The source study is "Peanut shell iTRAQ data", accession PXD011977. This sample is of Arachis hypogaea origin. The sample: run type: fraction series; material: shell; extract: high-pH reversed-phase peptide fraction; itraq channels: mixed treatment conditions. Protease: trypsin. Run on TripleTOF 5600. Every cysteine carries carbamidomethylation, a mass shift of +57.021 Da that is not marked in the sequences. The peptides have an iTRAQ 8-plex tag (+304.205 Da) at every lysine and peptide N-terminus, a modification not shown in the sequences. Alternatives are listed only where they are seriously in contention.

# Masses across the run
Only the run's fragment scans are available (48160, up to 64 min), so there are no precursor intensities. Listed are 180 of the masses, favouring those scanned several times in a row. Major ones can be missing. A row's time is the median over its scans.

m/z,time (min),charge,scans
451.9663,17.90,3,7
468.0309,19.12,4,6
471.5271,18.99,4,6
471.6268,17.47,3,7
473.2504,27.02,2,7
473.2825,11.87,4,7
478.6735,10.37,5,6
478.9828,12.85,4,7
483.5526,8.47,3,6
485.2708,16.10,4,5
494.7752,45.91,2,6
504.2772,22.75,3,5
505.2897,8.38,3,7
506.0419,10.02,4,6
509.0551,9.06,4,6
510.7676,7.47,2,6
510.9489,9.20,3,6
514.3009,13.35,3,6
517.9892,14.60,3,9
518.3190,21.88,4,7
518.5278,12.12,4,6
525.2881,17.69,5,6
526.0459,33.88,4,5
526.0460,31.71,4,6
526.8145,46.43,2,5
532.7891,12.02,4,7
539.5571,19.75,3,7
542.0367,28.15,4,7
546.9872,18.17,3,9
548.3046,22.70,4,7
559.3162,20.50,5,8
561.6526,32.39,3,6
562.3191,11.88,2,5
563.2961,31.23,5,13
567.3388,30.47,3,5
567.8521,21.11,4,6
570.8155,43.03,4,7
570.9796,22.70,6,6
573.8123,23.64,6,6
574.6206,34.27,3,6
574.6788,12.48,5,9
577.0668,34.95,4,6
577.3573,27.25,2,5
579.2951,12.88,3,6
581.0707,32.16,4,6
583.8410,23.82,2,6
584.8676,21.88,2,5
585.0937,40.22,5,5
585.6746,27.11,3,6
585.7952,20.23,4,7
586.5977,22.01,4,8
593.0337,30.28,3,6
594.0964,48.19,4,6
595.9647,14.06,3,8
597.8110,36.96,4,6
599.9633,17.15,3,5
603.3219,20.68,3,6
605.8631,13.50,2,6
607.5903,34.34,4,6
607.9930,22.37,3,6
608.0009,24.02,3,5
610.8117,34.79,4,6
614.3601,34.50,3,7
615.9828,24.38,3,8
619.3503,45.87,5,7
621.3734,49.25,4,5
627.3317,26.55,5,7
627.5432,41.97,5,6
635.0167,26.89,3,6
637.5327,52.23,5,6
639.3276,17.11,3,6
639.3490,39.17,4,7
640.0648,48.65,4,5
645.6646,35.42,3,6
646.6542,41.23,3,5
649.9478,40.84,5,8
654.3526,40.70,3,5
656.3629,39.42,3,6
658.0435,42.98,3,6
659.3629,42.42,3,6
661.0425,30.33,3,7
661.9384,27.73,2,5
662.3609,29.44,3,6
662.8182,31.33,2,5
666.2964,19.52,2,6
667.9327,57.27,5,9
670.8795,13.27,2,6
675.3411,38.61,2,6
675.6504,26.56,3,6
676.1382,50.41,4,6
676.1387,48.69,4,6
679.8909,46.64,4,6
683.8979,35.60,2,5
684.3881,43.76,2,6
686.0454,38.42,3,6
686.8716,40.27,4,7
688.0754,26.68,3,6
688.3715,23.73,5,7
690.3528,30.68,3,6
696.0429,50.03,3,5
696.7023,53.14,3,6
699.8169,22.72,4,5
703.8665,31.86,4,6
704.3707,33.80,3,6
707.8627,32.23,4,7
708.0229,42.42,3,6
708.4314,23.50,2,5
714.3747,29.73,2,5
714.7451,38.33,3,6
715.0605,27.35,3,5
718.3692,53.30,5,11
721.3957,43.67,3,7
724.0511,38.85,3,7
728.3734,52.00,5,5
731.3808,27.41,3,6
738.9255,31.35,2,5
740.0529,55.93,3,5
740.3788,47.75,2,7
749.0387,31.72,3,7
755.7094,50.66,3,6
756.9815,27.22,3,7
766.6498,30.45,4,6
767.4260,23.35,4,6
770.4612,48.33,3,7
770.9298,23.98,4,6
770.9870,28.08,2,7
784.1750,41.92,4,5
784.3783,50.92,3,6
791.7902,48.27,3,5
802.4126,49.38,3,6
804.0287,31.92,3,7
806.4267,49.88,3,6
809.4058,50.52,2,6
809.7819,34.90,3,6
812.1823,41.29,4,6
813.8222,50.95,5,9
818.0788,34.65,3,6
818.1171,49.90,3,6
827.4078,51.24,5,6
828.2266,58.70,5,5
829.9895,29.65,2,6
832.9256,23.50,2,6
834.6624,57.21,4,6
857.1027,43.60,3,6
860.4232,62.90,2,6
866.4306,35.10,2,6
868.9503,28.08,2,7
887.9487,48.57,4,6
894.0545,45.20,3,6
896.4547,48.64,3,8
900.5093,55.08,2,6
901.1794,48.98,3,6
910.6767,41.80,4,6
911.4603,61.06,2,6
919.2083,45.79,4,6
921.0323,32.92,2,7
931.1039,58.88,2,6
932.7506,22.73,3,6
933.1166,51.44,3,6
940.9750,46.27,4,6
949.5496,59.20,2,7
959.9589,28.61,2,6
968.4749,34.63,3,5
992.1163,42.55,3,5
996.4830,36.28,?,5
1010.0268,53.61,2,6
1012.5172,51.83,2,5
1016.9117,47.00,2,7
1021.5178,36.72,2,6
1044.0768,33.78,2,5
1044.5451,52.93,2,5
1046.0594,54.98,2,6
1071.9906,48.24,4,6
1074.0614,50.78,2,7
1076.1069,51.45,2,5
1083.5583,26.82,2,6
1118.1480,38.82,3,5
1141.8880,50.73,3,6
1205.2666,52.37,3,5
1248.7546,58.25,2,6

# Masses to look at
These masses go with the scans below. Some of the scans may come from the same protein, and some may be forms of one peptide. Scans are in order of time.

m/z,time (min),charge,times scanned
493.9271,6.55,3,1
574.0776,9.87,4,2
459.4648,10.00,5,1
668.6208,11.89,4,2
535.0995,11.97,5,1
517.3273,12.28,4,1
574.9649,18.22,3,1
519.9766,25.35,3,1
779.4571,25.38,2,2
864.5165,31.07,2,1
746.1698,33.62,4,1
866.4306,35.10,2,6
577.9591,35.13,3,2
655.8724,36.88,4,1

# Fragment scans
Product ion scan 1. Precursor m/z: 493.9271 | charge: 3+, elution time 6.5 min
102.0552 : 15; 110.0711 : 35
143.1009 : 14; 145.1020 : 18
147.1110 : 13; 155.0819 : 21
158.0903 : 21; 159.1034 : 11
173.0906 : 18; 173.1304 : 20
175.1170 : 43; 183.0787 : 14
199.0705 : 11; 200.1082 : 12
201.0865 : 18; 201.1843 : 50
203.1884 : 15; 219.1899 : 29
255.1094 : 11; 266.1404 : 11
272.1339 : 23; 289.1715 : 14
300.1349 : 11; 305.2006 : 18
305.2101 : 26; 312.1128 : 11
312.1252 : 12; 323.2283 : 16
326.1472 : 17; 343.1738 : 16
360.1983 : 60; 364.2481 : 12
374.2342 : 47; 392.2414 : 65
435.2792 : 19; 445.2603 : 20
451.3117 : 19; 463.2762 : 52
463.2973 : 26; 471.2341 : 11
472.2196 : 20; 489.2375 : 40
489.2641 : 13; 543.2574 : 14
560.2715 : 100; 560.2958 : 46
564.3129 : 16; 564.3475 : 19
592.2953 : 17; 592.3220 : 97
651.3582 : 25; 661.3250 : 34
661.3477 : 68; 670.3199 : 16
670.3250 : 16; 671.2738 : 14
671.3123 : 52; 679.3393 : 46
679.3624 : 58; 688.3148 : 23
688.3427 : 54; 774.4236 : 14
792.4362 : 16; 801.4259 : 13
Putative peptide: SAESLQAEANR
Estimated probability: 0.99
Protein: Protein CROWDED NUCLEI (Ahy_B01g053193, A0A445ARD3)
Fragment matches: y(1) +R 175.1170, y(3) +AN 360.1983, y(4) +E 489.2375, y(5) +A 560.2715, y(6) +Q 688.3427, y(7) +L 801.4259, b(1) +S 392.2414, b(2) +A 463.2762, b(3) +E 592.3220, b(4) +S 679.3624, b(5) +L 792.4362, y(1)-NH3 158.0903, y(2)-NH3 272.1339, y(3)-NH3 343.1738, y(4)-H2O 471.2341, y(4)-NH3 472.2196, y(5)-NH3 543.2574, y(6)-H2O 670.3250, y(6)-NH3 671.3123, b(2)-H2O 445.2603, b(4)-H2O 661.3477, b(5)-H2O 774.4236, a(1) 364.2481, a(2) 435.2792, a(4) 651.3582, int(AE-CO) 173.0906, int(AE) 201.0865, immonium E 102.0552, cleaved tag 305.2101

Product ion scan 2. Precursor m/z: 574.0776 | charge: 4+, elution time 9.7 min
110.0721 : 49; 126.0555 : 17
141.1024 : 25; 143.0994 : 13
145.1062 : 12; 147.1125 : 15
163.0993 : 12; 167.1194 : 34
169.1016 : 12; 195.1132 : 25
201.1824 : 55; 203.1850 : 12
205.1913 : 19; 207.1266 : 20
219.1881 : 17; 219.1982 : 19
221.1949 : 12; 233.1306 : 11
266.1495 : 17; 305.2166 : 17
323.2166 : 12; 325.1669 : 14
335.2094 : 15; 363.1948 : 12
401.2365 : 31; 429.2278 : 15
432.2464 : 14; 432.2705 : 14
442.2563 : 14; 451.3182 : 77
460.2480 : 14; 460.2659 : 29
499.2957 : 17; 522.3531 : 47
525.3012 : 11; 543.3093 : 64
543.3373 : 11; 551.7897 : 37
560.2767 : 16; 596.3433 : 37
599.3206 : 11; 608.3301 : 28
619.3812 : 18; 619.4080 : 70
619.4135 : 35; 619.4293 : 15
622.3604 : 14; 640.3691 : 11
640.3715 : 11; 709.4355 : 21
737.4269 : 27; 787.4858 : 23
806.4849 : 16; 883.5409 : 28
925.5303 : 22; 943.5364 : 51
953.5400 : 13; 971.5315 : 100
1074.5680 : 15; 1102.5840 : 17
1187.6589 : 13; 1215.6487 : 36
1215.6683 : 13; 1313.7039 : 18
Putative peptide: HTPPPHMIPPPPAPAK
Estimated probability: 0.99
Protein: Clathrin light chain (Ahy_B10g101024, A0A444WYA2)
Fragment matches: y(1) +K 451.3182, y(2) +A 522.3531, y(3) +P 619.4080, y(5) +PA 787.4858, b(2) +HT 543.3093, b(3) +P 640.3715, b(4) +P 737.4269, b(6) +PH 971.5315, b(7) +M 1102.5840, b(7) 2+ 551.7897, b(8) +I 1215.6683, b(8) 2+ 608.3301, b(2)-H2O 525.3012, b(3)-H2O 622.3604, b(6)-H2O 953.5400, b(8)-H2O 2+ 599.3206, a(6) 943.5364, a(8) 1187.6589, int(PPA) 266.1495, immonium H 110.0721

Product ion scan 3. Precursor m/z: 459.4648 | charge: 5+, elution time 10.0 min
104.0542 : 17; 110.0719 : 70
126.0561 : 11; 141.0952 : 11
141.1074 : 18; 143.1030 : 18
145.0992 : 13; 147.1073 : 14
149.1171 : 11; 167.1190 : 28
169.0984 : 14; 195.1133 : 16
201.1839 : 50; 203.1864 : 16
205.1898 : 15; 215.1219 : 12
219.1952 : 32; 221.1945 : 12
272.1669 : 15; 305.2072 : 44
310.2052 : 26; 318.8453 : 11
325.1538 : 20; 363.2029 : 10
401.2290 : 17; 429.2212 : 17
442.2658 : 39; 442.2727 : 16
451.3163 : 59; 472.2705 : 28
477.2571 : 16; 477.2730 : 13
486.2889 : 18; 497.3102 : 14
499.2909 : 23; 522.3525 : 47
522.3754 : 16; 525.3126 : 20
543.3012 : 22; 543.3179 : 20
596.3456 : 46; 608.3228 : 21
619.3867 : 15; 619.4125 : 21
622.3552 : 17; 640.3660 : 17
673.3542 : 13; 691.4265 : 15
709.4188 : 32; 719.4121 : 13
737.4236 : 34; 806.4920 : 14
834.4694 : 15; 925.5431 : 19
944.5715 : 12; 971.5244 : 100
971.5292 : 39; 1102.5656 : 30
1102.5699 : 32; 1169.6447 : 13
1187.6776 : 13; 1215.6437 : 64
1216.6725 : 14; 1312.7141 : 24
Same neutral mass as scan 2, in a different charge state and at about the same time. The peaks in common include scan 2's b(4), b(6), b(7), b(8), b(8) 2+, y(1), y(2) and y(3).
Putative peptide: HTPPPHMIPPPPAPAK
Estimated probability: 0.99
Protein: Clathrin light chain (Ahy_B10g101024, A0A444WYA2)
Fragment matches: y(1) +K 451.3163, y(2) +A 522.3525, y(3) +P 619.4125, y(3) 2+ 310.2052, b(1) +H 442.2727, b(2) +T 543.3179, b(2) 2+ 272.1669, b(3) +P 640.3660, b(4) +P 737.4236, b(5) +P 834.4694, b(6) +H 971.5292, b(7) +M 1102.5699, b(8) +I 1215.6437, b(8) 2+ 608.3228, b(9) +P 1312.7141, b(2)-H2O 525.3126, b(3)-H2O 622.3552, b(4)-H2O 719.4121, b(6)-H2O 2+ 477.2730, int(PPPA) 363.2029, int(PPPH) 429.2212, immonium M 104.0542, immonium H 110.0719

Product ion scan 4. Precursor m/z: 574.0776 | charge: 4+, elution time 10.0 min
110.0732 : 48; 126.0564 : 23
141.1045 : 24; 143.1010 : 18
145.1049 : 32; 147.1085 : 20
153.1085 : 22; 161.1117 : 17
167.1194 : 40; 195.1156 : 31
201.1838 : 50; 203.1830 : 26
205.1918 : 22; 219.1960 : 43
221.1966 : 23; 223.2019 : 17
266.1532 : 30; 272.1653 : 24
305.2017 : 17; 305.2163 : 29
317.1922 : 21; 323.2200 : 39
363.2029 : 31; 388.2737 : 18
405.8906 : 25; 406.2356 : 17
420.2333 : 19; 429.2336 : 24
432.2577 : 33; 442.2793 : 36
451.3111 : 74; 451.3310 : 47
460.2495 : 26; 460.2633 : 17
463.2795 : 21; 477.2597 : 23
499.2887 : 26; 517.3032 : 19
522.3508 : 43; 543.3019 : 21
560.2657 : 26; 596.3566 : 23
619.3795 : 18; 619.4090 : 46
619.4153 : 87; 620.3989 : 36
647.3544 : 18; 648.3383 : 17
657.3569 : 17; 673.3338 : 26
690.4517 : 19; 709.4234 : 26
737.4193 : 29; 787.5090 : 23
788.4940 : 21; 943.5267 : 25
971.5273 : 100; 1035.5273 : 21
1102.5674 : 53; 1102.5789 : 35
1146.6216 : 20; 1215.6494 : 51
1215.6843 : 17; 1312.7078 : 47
The same precursor as scan 2 and at about the same time. Shared peaks include that scan's b(4), b(6), b(7), b(8), y(1), y(2) and y(3).
Putative peptide: HTPPPHMIPPPPAPAK
Estimated probability: 0.99
Protein: Clathrin light chain (Ahy_B10g101024, A0A444WYA2)
Fragment matches: y(1) +K 451.3111, y(2) +A 522.3508, y(3) +P 619.4090, y(4) +A 690.4517, y(5) +P 787.5090, b(1) +H 442.2793, b(2) 2+ +T 272.1653, b(4) +PP 737.4193, b(6) +PH 971.5273, b(7) +M 1102.5789, b(8) +I 1215.6494, b(8) 3+ 405.8906, b(9) +P 1312.7078, b(6)-H2O 2+ 477.2597, a(4) 709.4234, int(PPPA) 363.2029, int(PPPHM) 560.2657, immonium H 110.0732

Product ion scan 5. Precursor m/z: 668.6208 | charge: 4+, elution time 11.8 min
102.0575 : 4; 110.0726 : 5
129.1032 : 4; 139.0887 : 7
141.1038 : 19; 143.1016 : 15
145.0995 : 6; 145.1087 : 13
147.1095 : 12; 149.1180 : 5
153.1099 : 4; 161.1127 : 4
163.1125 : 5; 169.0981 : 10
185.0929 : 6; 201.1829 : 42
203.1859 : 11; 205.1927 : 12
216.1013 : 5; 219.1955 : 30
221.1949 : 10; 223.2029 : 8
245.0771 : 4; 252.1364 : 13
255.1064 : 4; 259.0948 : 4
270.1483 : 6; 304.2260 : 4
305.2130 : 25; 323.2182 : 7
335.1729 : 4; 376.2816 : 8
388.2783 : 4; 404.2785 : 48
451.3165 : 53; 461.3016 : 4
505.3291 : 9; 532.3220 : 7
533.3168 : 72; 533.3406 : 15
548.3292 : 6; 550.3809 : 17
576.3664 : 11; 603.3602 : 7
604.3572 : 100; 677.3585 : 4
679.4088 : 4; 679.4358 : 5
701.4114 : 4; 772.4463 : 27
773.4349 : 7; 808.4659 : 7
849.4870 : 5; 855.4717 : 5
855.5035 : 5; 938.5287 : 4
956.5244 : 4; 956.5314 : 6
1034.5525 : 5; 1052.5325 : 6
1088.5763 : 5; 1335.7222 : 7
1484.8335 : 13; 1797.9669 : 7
Putative peptide: VEAPATTNVKDEEEVK
Estimated probability: 0.99
Protein: Protein TIC 40, chloroplastic (Ahy_A01g004188, A0A445EVH0)
Fragment matches: y(1) +K 451.3165, y(2) +V 550.3809, y(3) +E 679.4358, y(4) +E 808.4659, y(6) +DE 1052.5325, y(7) +K 1484.8335, y(9) 2+ +NV 849.4870, y(13) 2+ 1034.5525, b(1) +V 404.2785, b(2) +E 533.3168, b(3) +A 604.3572, b(4) +P 701.4114, b(5) +A 772.4463, b(8) +TTN 1088.5763, b(6)-H2O 855.4717, b(7)-H2O 956.5314, a(1) 376.2816, a(2) 505.3291, a(3) 576.3664, int(AP) 169.0981, int(DE) 245.0771, int(KD) 548.3292, cleaved tag 305.2130

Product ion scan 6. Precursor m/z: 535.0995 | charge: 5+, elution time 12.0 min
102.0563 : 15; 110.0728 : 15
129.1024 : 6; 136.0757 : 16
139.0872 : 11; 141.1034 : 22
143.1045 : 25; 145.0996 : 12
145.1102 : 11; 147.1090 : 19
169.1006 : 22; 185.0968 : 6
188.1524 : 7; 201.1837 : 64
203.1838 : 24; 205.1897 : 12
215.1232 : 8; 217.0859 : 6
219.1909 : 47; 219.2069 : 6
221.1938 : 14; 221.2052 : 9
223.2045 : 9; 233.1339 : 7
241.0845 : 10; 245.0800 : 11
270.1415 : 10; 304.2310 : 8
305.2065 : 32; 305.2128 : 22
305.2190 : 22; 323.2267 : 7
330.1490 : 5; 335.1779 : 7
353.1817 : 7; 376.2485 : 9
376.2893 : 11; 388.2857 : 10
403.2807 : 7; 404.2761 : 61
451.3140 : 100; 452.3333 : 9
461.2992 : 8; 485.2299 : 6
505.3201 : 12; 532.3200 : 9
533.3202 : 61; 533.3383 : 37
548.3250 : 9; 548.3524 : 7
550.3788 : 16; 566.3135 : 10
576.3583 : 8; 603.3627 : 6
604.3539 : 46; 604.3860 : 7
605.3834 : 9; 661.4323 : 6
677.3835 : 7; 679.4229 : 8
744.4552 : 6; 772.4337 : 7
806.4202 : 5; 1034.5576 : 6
Same neutral mass as scan 5, in a different charge state and at about the same time. The peaks in common include scan 5's b(1), b(2), b(3), b(5), y(1), y(2), y(3) and y(13) 2+.
Putative peptide: VEAPATTNVKDEEEVK
Estimated probability: 0.90
Protein: Protein TIC 40, chloroplastic (Ahy_A01g004188, A0A445EVH0)
Fragment matches: y(1) +K 451.3140, y(2) +V 550.3788, y(3) +E 679.4229, y(13) 2+ 1034.5576, b(1) +V 404.2761, b(2) +E 533.3202, b(3) +A 604.3539, b(5) +PA 772.4337, a(2) 505.3201, a(3) 576.3583, int(PAT) 270.1415, int(PATTN) 485.2299, cleaved tag 305.2065

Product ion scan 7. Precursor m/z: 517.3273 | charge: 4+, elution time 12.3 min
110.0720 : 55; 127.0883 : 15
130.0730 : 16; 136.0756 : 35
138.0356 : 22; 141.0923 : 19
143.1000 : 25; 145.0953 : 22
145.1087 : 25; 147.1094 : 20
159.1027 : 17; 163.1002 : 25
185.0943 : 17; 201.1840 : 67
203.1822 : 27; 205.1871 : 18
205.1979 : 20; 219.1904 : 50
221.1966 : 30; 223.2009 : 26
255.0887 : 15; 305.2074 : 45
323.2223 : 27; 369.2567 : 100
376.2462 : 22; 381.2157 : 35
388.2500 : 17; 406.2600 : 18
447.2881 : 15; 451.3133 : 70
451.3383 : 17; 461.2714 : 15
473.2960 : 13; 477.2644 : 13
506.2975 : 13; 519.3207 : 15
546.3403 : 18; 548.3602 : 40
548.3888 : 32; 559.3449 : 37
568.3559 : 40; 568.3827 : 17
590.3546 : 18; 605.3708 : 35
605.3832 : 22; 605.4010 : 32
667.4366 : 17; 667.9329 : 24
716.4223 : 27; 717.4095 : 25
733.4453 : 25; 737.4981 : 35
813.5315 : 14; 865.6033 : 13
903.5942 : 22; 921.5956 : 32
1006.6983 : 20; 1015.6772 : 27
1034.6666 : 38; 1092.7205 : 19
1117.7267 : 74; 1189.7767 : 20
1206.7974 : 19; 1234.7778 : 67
Putative peptide: KPSITVVQGPK
Estimated probability: 0.99
Protein: Clathrin light chain (Ahy_B10g101024, A0A444WYA2)
Fragment matches: y(1) +K 451.3133, y(2) +P 548.3602, y(3) +G 605.4010, y(4) +Q 733.4453, b(1) +K 737.4981, b(1) 2+ 369.2567, b(3) +PS 921.5956, b(4) +I 1034.6666, b(5) 2+ +T 568.3559, b(6) +V 1234.7778, b(7) 2+ +V 667.4366, y(4)-NH3 716.4223, b(3)-H2O 903.5942, b(5)-H2O 1117.7267, a(6) 1206.7974, cleaved tag 305.2074, b(7) 2+ 13C 667.9329

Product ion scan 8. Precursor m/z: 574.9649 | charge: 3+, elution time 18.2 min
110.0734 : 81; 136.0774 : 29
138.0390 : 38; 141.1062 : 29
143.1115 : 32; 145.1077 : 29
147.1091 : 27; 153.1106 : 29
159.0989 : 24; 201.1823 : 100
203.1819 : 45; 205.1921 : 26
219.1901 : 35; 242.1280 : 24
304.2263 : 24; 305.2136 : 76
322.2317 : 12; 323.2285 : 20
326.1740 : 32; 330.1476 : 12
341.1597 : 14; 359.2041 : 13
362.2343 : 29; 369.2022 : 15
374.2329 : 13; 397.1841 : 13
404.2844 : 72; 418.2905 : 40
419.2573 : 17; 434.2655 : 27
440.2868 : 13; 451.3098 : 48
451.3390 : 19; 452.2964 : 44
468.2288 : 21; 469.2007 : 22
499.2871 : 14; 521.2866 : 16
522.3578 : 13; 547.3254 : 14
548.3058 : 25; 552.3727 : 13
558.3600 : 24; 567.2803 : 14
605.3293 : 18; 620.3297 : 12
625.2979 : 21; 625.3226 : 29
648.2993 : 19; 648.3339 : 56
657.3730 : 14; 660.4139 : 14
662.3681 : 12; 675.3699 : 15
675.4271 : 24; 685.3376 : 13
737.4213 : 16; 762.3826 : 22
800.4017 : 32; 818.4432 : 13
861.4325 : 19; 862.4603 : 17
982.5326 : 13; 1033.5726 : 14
Putative peptide: GGNDITVHWYTR
Estimated probability: 0.95
Protein: Aspergillus nuclease S1 (Ahy_A05g022245, A0A445D038)
Fragment matches: y(4) 625.2979, y(5) +H 762.3826, y(6) +V 861.4325, b(1) +G 362.2343, b(2) +G 419.2573, b(4) +ND 648.3339, b(6) +IT 862.4603, a(4) 620.3297, immonium H 110.0734, immonium Y 136.0774, cleaved tag 305.2136

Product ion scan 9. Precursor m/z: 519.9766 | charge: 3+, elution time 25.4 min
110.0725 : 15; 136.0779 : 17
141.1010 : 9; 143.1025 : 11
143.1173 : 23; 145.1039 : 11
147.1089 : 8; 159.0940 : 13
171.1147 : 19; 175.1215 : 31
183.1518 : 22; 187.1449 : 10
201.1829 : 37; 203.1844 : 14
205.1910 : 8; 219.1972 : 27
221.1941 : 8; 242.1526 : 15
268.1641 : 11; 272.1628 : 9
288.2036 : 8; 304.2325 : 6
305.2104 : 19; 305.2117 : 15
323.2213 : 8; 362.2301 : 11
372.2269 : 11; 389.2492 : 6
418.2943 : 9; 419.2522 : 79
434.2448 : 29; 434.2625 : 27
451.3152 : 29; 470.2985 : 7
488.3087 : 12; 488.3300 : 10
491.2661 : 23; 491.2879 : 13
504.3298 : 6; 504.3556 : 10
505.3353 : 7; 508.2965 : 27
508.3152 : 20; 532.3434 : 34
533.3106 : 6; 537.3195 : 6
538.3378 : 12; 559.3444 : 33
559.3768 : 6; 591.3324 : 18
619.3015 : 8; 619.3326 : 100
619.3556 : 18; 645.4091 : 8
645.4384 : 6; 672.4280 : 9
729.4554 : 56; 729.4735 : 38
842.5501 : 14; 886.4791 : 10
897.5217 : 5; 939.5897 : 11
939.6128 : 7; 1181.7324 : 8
Putative peptide: EGQPLGIAVTLR
Estimated probability: 0.99
Protein: Large ribosomal subunit protein uL5c (Ahy_A04g018107, A0A445DCY2)
Fragment matches: y(1) +R 175.1215, y(2) +L 288.2036, y(3) +T 389.2492, y(6) +IAV 672.4280, y(7) +G 729.4554, y(8) +L 842.5501, y(9) +P 939.5897, y(9) 2+ 470.2985, b(1) +E 434.2625, b(3) +GQ 619.3326, b(6) +PLG 886.4791, y(3)-NH3 372.2269, a(3) 591.3324, int(PLG) 268.1641, cleaved tag 305.2117

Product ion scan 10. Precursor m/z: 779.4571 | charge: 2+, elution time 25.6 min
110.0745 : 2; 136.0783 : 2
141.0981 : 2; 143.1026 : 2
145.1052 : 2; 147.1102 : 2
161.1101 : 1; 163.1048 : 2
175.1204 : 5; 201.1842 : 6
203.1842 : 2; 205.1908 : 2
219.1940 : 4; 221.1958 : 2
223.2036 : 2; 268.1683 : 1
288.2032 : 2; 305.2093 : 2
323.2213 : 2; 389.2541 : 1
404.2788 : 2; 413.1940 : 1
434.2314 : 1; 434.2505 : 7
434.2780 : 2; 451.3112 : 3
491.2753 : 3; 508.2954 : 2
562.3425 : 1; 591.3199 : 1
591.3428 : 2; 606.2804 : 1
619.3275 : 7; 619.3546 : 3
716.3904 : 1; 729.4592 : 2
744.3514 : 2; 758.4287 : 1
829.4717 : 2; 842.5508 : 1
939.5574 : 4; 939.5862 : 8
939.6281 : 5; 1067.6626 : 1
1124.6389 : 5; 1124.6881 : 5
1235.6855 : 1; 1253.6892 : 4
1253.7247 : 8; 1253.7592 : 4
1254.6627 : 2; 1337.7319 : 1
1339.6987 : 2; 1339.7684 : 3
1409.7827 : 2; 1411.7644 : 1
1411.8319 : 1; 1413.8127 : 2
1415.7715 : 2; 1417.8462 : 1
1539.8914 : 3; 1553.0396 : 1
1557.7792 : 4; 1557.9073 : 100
The same neutral mass as scan 9, in a different charge state and at about the same time. Recurring here: scan 9's b(3), y(1), y(2), y(3), y(7), y(8) and y(9).
Putative peptide: EGQPLGIAVTLR
Estimated probability: 0.99
Protein: Large ribosomal subunit protein uL5c (Ahy_A04g018107, A0A445DCY2)
Fragment matches: y(1) +R 175.1204, y(2) +L 288.2032, y(3) +T 389.2541, y(7) 729.4592, y(8) +L 842.5508, y(9) +P 939.5862, y(10) +Q 1067.6626, y(11) +G 1124.6881, b(1) +E 434.2505, b(2) +G 491.2753, b(3) +Q 619.3275, b(4) +P 716.3904, b(5) +L 829.4717, b(10)-NH3 1253.6892, a(3) 591.3428

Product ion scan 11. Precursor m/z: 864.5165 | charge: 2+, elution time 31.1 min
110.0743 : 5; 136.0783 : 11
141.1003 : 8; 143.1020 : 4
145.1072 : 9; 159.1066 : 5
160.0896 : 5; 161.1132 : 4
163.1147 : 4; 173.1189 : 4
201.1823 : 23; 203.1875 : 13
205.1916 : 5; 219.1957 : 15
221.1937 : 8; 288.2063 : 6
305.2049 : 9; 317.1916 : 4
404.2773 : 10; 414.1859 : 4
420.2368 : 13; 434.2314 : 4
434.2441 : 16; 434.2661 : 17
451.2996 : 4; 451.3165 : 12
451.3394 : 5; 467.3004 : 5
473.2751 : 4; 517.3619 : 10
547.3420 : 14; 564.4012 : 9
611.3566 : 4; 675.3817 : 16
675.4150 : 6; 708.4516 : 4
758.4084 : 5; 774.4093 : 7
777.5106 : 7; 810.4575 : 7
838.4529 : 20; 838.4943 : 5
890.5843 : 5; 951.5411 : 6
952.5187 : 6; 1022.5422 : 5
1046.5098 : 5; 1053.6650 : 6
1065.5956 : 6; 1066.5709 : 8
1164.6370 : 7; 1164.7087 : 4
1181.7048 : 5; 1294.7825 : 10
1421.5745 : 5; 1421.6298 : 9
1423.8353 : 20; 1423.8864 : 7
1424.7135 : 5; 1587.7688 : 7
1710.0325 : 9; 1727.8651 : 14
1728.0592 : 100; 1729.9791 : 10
Putative peptide: ELQYINVLK
Estimated probability: 0.99
Protein: Protein CROWDED NUCLEI (Ahy_B01g053193, A0A445ARD3)
Fragment matches: y(1) +K 451.3165, y(2) +L 564.4012, y(4) +NV 777.5106, y(5) +I 890.5843, y(6) +Y 1053.6650, y(7) +Q 1181.7048, y(8) +L 1294.7825, b(2) +EL 547.3420, b(4) +QY 838.4529, b(5) +I 951.5411, b(6) +N 1065.5956, b(7) +V 1164.6370, y(7)-NH3 1164.7087, a(4) 810.4575, immonium Y 136.0783

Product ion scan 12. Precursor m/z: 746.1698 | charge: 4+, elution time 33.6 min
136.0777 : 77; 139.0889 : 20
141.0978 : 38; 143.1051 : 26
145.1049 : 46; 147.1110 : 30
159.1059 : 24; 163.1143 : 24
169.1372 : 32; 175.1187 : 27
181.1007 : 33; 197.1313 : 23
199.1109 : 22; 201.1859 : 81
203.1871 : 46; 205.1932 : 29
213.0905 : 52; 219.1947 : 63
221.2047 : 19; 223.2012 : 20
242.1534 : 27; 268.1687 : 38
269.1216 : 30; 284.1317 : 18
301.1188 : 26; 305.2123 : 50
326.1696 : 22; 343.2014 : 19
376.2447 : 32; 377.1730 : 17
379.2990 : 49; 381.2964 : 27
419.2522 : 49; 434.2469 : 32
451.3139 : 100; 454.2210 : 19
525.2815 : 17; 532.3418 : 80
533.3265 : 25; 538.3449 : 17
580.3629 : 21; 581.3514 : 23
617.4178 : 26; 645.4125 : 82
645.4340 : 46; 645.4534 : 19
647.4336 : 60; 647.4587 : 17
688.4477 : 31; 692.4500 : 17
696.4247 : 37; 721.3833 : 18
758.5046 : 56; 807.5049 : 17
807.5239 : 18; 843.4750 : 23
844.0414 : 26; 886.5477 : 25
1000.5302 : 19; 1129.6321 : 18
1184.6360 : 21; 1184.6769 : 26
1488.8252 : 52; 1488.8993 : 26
Putative peptide: unassigned

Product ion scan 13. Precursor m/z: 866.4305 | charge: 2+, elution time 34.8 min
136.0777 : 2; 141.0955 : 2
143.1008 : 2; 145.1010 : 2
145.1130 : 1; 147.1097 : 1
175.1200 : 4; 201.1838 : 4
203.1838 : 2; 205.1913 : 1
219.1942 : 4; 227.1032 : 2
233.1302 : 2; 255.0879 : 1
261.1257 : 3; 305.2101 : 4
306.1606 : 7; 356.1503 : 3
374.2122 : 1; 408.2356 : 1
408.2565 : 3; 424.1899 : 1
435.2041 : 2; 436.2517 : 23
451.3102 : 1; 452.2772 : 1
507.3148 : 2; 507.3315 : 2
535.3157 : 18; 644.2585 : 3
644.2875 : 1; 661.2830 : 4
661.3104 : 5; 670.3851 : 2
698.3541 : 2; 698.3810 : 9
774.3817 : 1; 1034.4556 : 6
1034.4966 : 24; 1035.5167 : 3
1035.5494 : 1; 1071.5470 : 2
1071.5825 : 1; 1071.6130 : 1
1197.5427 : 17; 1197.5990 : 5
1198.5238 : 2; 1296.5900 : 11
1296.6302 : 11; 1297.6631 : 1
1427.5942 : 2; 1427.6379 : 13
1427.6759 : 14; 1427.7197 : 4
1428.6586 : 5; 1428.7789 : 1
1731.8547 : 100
Putative peptide: MVYPYLPEEMR
Estimated probability: 0.99
Protein: Protein TIC 40, chloroplastic (Ahy_A01g004188, A0A445EVH0)
Fragment matches: y(1) +R 175.1200, y(2) +M 306.1606, y(3) +E 435.2041, y(5) +PE 661.3104, y(6) +L 774.3817, y(8) +PY 1034.4966, y(9) +Y 1197.5427, y(10) +V 1296.6302, b(1) +M 436.2517, b(2) +V 535.3157, b(3) +Y 698.3810, b(6) +PYL 1071.5825, b(8) +PE 1297.6631, y(5)-NH3 644.2585, a(1) 408.2565, a(2) 507.3315, a(3) 670.3851, immonium Y 136.0777, cleaved tag 305.2101

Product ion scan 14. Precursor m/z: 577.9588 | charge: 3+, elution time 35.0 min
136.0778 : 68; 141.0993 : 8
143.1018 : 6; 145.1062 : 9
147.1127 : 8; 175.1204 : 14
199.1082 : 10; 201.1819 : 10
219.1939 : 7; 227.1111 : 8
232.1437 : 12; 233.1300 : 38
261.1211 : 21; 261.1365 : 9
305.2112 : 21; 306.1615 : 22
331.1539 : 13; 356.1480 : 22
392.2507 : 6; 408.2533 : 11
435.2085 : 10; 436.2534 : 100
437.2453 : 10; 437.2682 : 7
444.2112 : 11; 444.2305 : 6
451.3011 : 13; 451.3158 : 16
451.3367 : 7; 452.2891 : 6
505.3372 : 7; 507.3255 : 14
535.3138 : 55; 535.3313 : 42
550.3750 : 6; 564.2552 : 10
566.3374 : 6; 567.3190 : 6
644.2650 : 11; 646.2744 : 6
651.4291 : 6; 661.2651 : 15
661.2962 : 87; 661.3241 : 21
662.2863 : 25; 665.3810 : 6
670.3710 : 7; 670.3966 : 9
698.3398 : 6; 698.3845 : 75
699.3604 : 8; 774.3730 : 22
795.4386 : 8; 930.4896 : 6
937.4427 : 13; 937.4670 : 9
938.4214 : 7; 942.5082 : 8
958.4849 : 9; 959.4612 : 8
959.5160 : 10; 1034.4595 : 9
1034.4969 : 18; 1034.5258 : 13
Same neutral mass as scan 13, in a different charge state and at about the same time. Recurring here: that scan's b(2), b(3), y(1), y(2), y(3), y(5), y(6) and y(8).
Putative peptide: MVYPYLPEEMR
Estimated probability: 0.99
Protein: Protein TIC 40, chloroplastic (Ahy_A01g004188, A0A445EVH0)
Fragment matches: y(1) +R 175.1204, y(2) +M 306.1615, y(3) +E 435.2085, y(4) +E 564.2552, y(5) +P 661.2962, y(5) 2+ 331.1539, y(6) +L 774.3730, y(7) +Y 937.4427, y(8) +P 1034.4969, b(1) +M 436.2534, b(2) +V 535.3138, b(3) +Y 698.3845, b(4) +P 795.4386, b(5) +Y 958.4849, y(5)-NH3 644.2650, a(1) 408.2533, a(2) 507.3255, a(3) 670.3966, int(YP-CO) 233.1300, int(YP) 261.1211, int(PEE) 356.1480, immonium Y 136.0778, cleaved tag 305.2112

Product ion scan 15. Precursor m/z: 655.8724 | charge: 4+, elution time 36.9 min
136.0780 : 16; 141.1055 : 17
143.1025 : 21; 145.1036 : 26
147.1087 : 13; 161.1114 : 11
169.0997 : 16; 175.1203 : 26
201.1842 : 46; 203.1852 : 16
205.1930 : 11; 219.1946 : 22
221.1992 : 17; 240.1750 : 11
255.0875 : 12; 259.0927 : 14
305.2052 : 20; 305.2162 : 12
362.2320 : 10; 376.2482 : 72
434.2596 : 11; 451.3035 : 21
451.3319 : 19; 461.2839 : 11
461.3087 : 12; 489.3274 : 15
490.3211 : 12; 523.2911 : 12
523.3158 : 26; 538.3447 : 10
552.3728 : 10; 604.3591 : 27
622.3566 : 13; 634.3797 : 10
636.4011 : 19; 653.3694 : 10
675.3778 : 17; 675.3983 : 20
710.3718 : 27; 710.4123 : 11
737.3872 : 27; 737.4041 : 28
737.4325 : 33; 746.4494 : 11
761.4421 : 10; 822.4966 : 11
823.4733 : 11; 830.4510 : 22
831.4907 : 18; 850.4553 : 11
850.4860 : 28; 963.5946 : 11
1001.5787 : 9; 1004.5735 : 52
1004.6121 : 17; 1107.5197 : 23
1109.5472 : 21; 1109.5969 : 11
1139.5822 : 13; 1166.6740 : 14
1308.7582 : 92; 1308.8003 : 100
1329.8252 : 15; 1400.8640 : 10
Putative peptide: no confident match

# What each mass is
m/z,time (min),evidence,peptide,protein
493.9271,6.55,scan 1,SAESLQAEANR,Protein CROWDED NUCLEI (A0A445ARD3)
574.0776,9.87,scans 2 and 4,HTPPPHMIPPPPAPAK,Clathrin light chain (A0A444WYA2)
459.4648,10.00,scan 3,HTPPPHMIPPPPAPAK,Clathrin light chain (A0A444WYA2)
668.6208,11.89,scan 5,VEAPATTNVKDEEEVK,"Protein TIC 40, chloroplastic (A0A445EVH0)"
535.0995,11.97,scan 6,VEAPATTNVKDEEEVK,"Protein TIC 40, chloroplastic (A0A445EVH0)"
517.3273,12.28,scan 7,KPSITVVQGPK,Clathrin light chain (A0A444WYA2)
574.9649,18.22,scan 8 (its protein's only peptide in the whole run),GGNDITVHWYTR,Aspergillus nuclease S1 (A0A445D038) (rests on one peptide)
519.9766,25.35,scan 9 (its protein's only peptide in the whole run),EGQPLGIAVTLR,Large ribosomal subunit protein uL5c (A0A445DCY2) (rests on one peptide)
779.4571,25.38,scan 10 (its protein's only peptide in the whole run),EGQPLGIAVTLR,Large ribosomal subunit protein uL5c (A0A445DCY2) (rests on one peptide)
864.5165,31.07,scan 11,ELQYINVLK,Protein CROWDED NUCLEI (A0A445ARD3)
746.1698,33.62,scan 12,unlabelled,-
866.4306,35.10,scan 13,MVYPYLPEEMR,"Protein TIC 40, chloroplastic (A0A445EVH0)"
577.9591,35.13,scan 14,MVYPYLPEEMR,"Protein TIC 40, chloroplastic (A0A445EVH0)"
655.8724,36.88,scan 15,unlabelled,-

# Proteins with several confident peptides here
- Scans 1 and 11: 2 peptides of Protein CROWDED NUCLEI (Ahy_B01g053193, A0A445ARD3). These scans cover residues 185-195 and 654-662 of its 1037 residues.
- Scans 2, 3, 4 and 7: 2 peptides of Clathrin light chain (Ahy_B10g101024, A0A444WYA2). These scans cover residues 245-255 and 274-289 of its 342 residues.
- Scans 5, 6, 13 and 14: 2 peptides of Protein TIC 40, chloroplastic (Ahy_A01g004188, A0A445EVH0). These scans cover residues 105-120 and 204-214 of its 336 residues.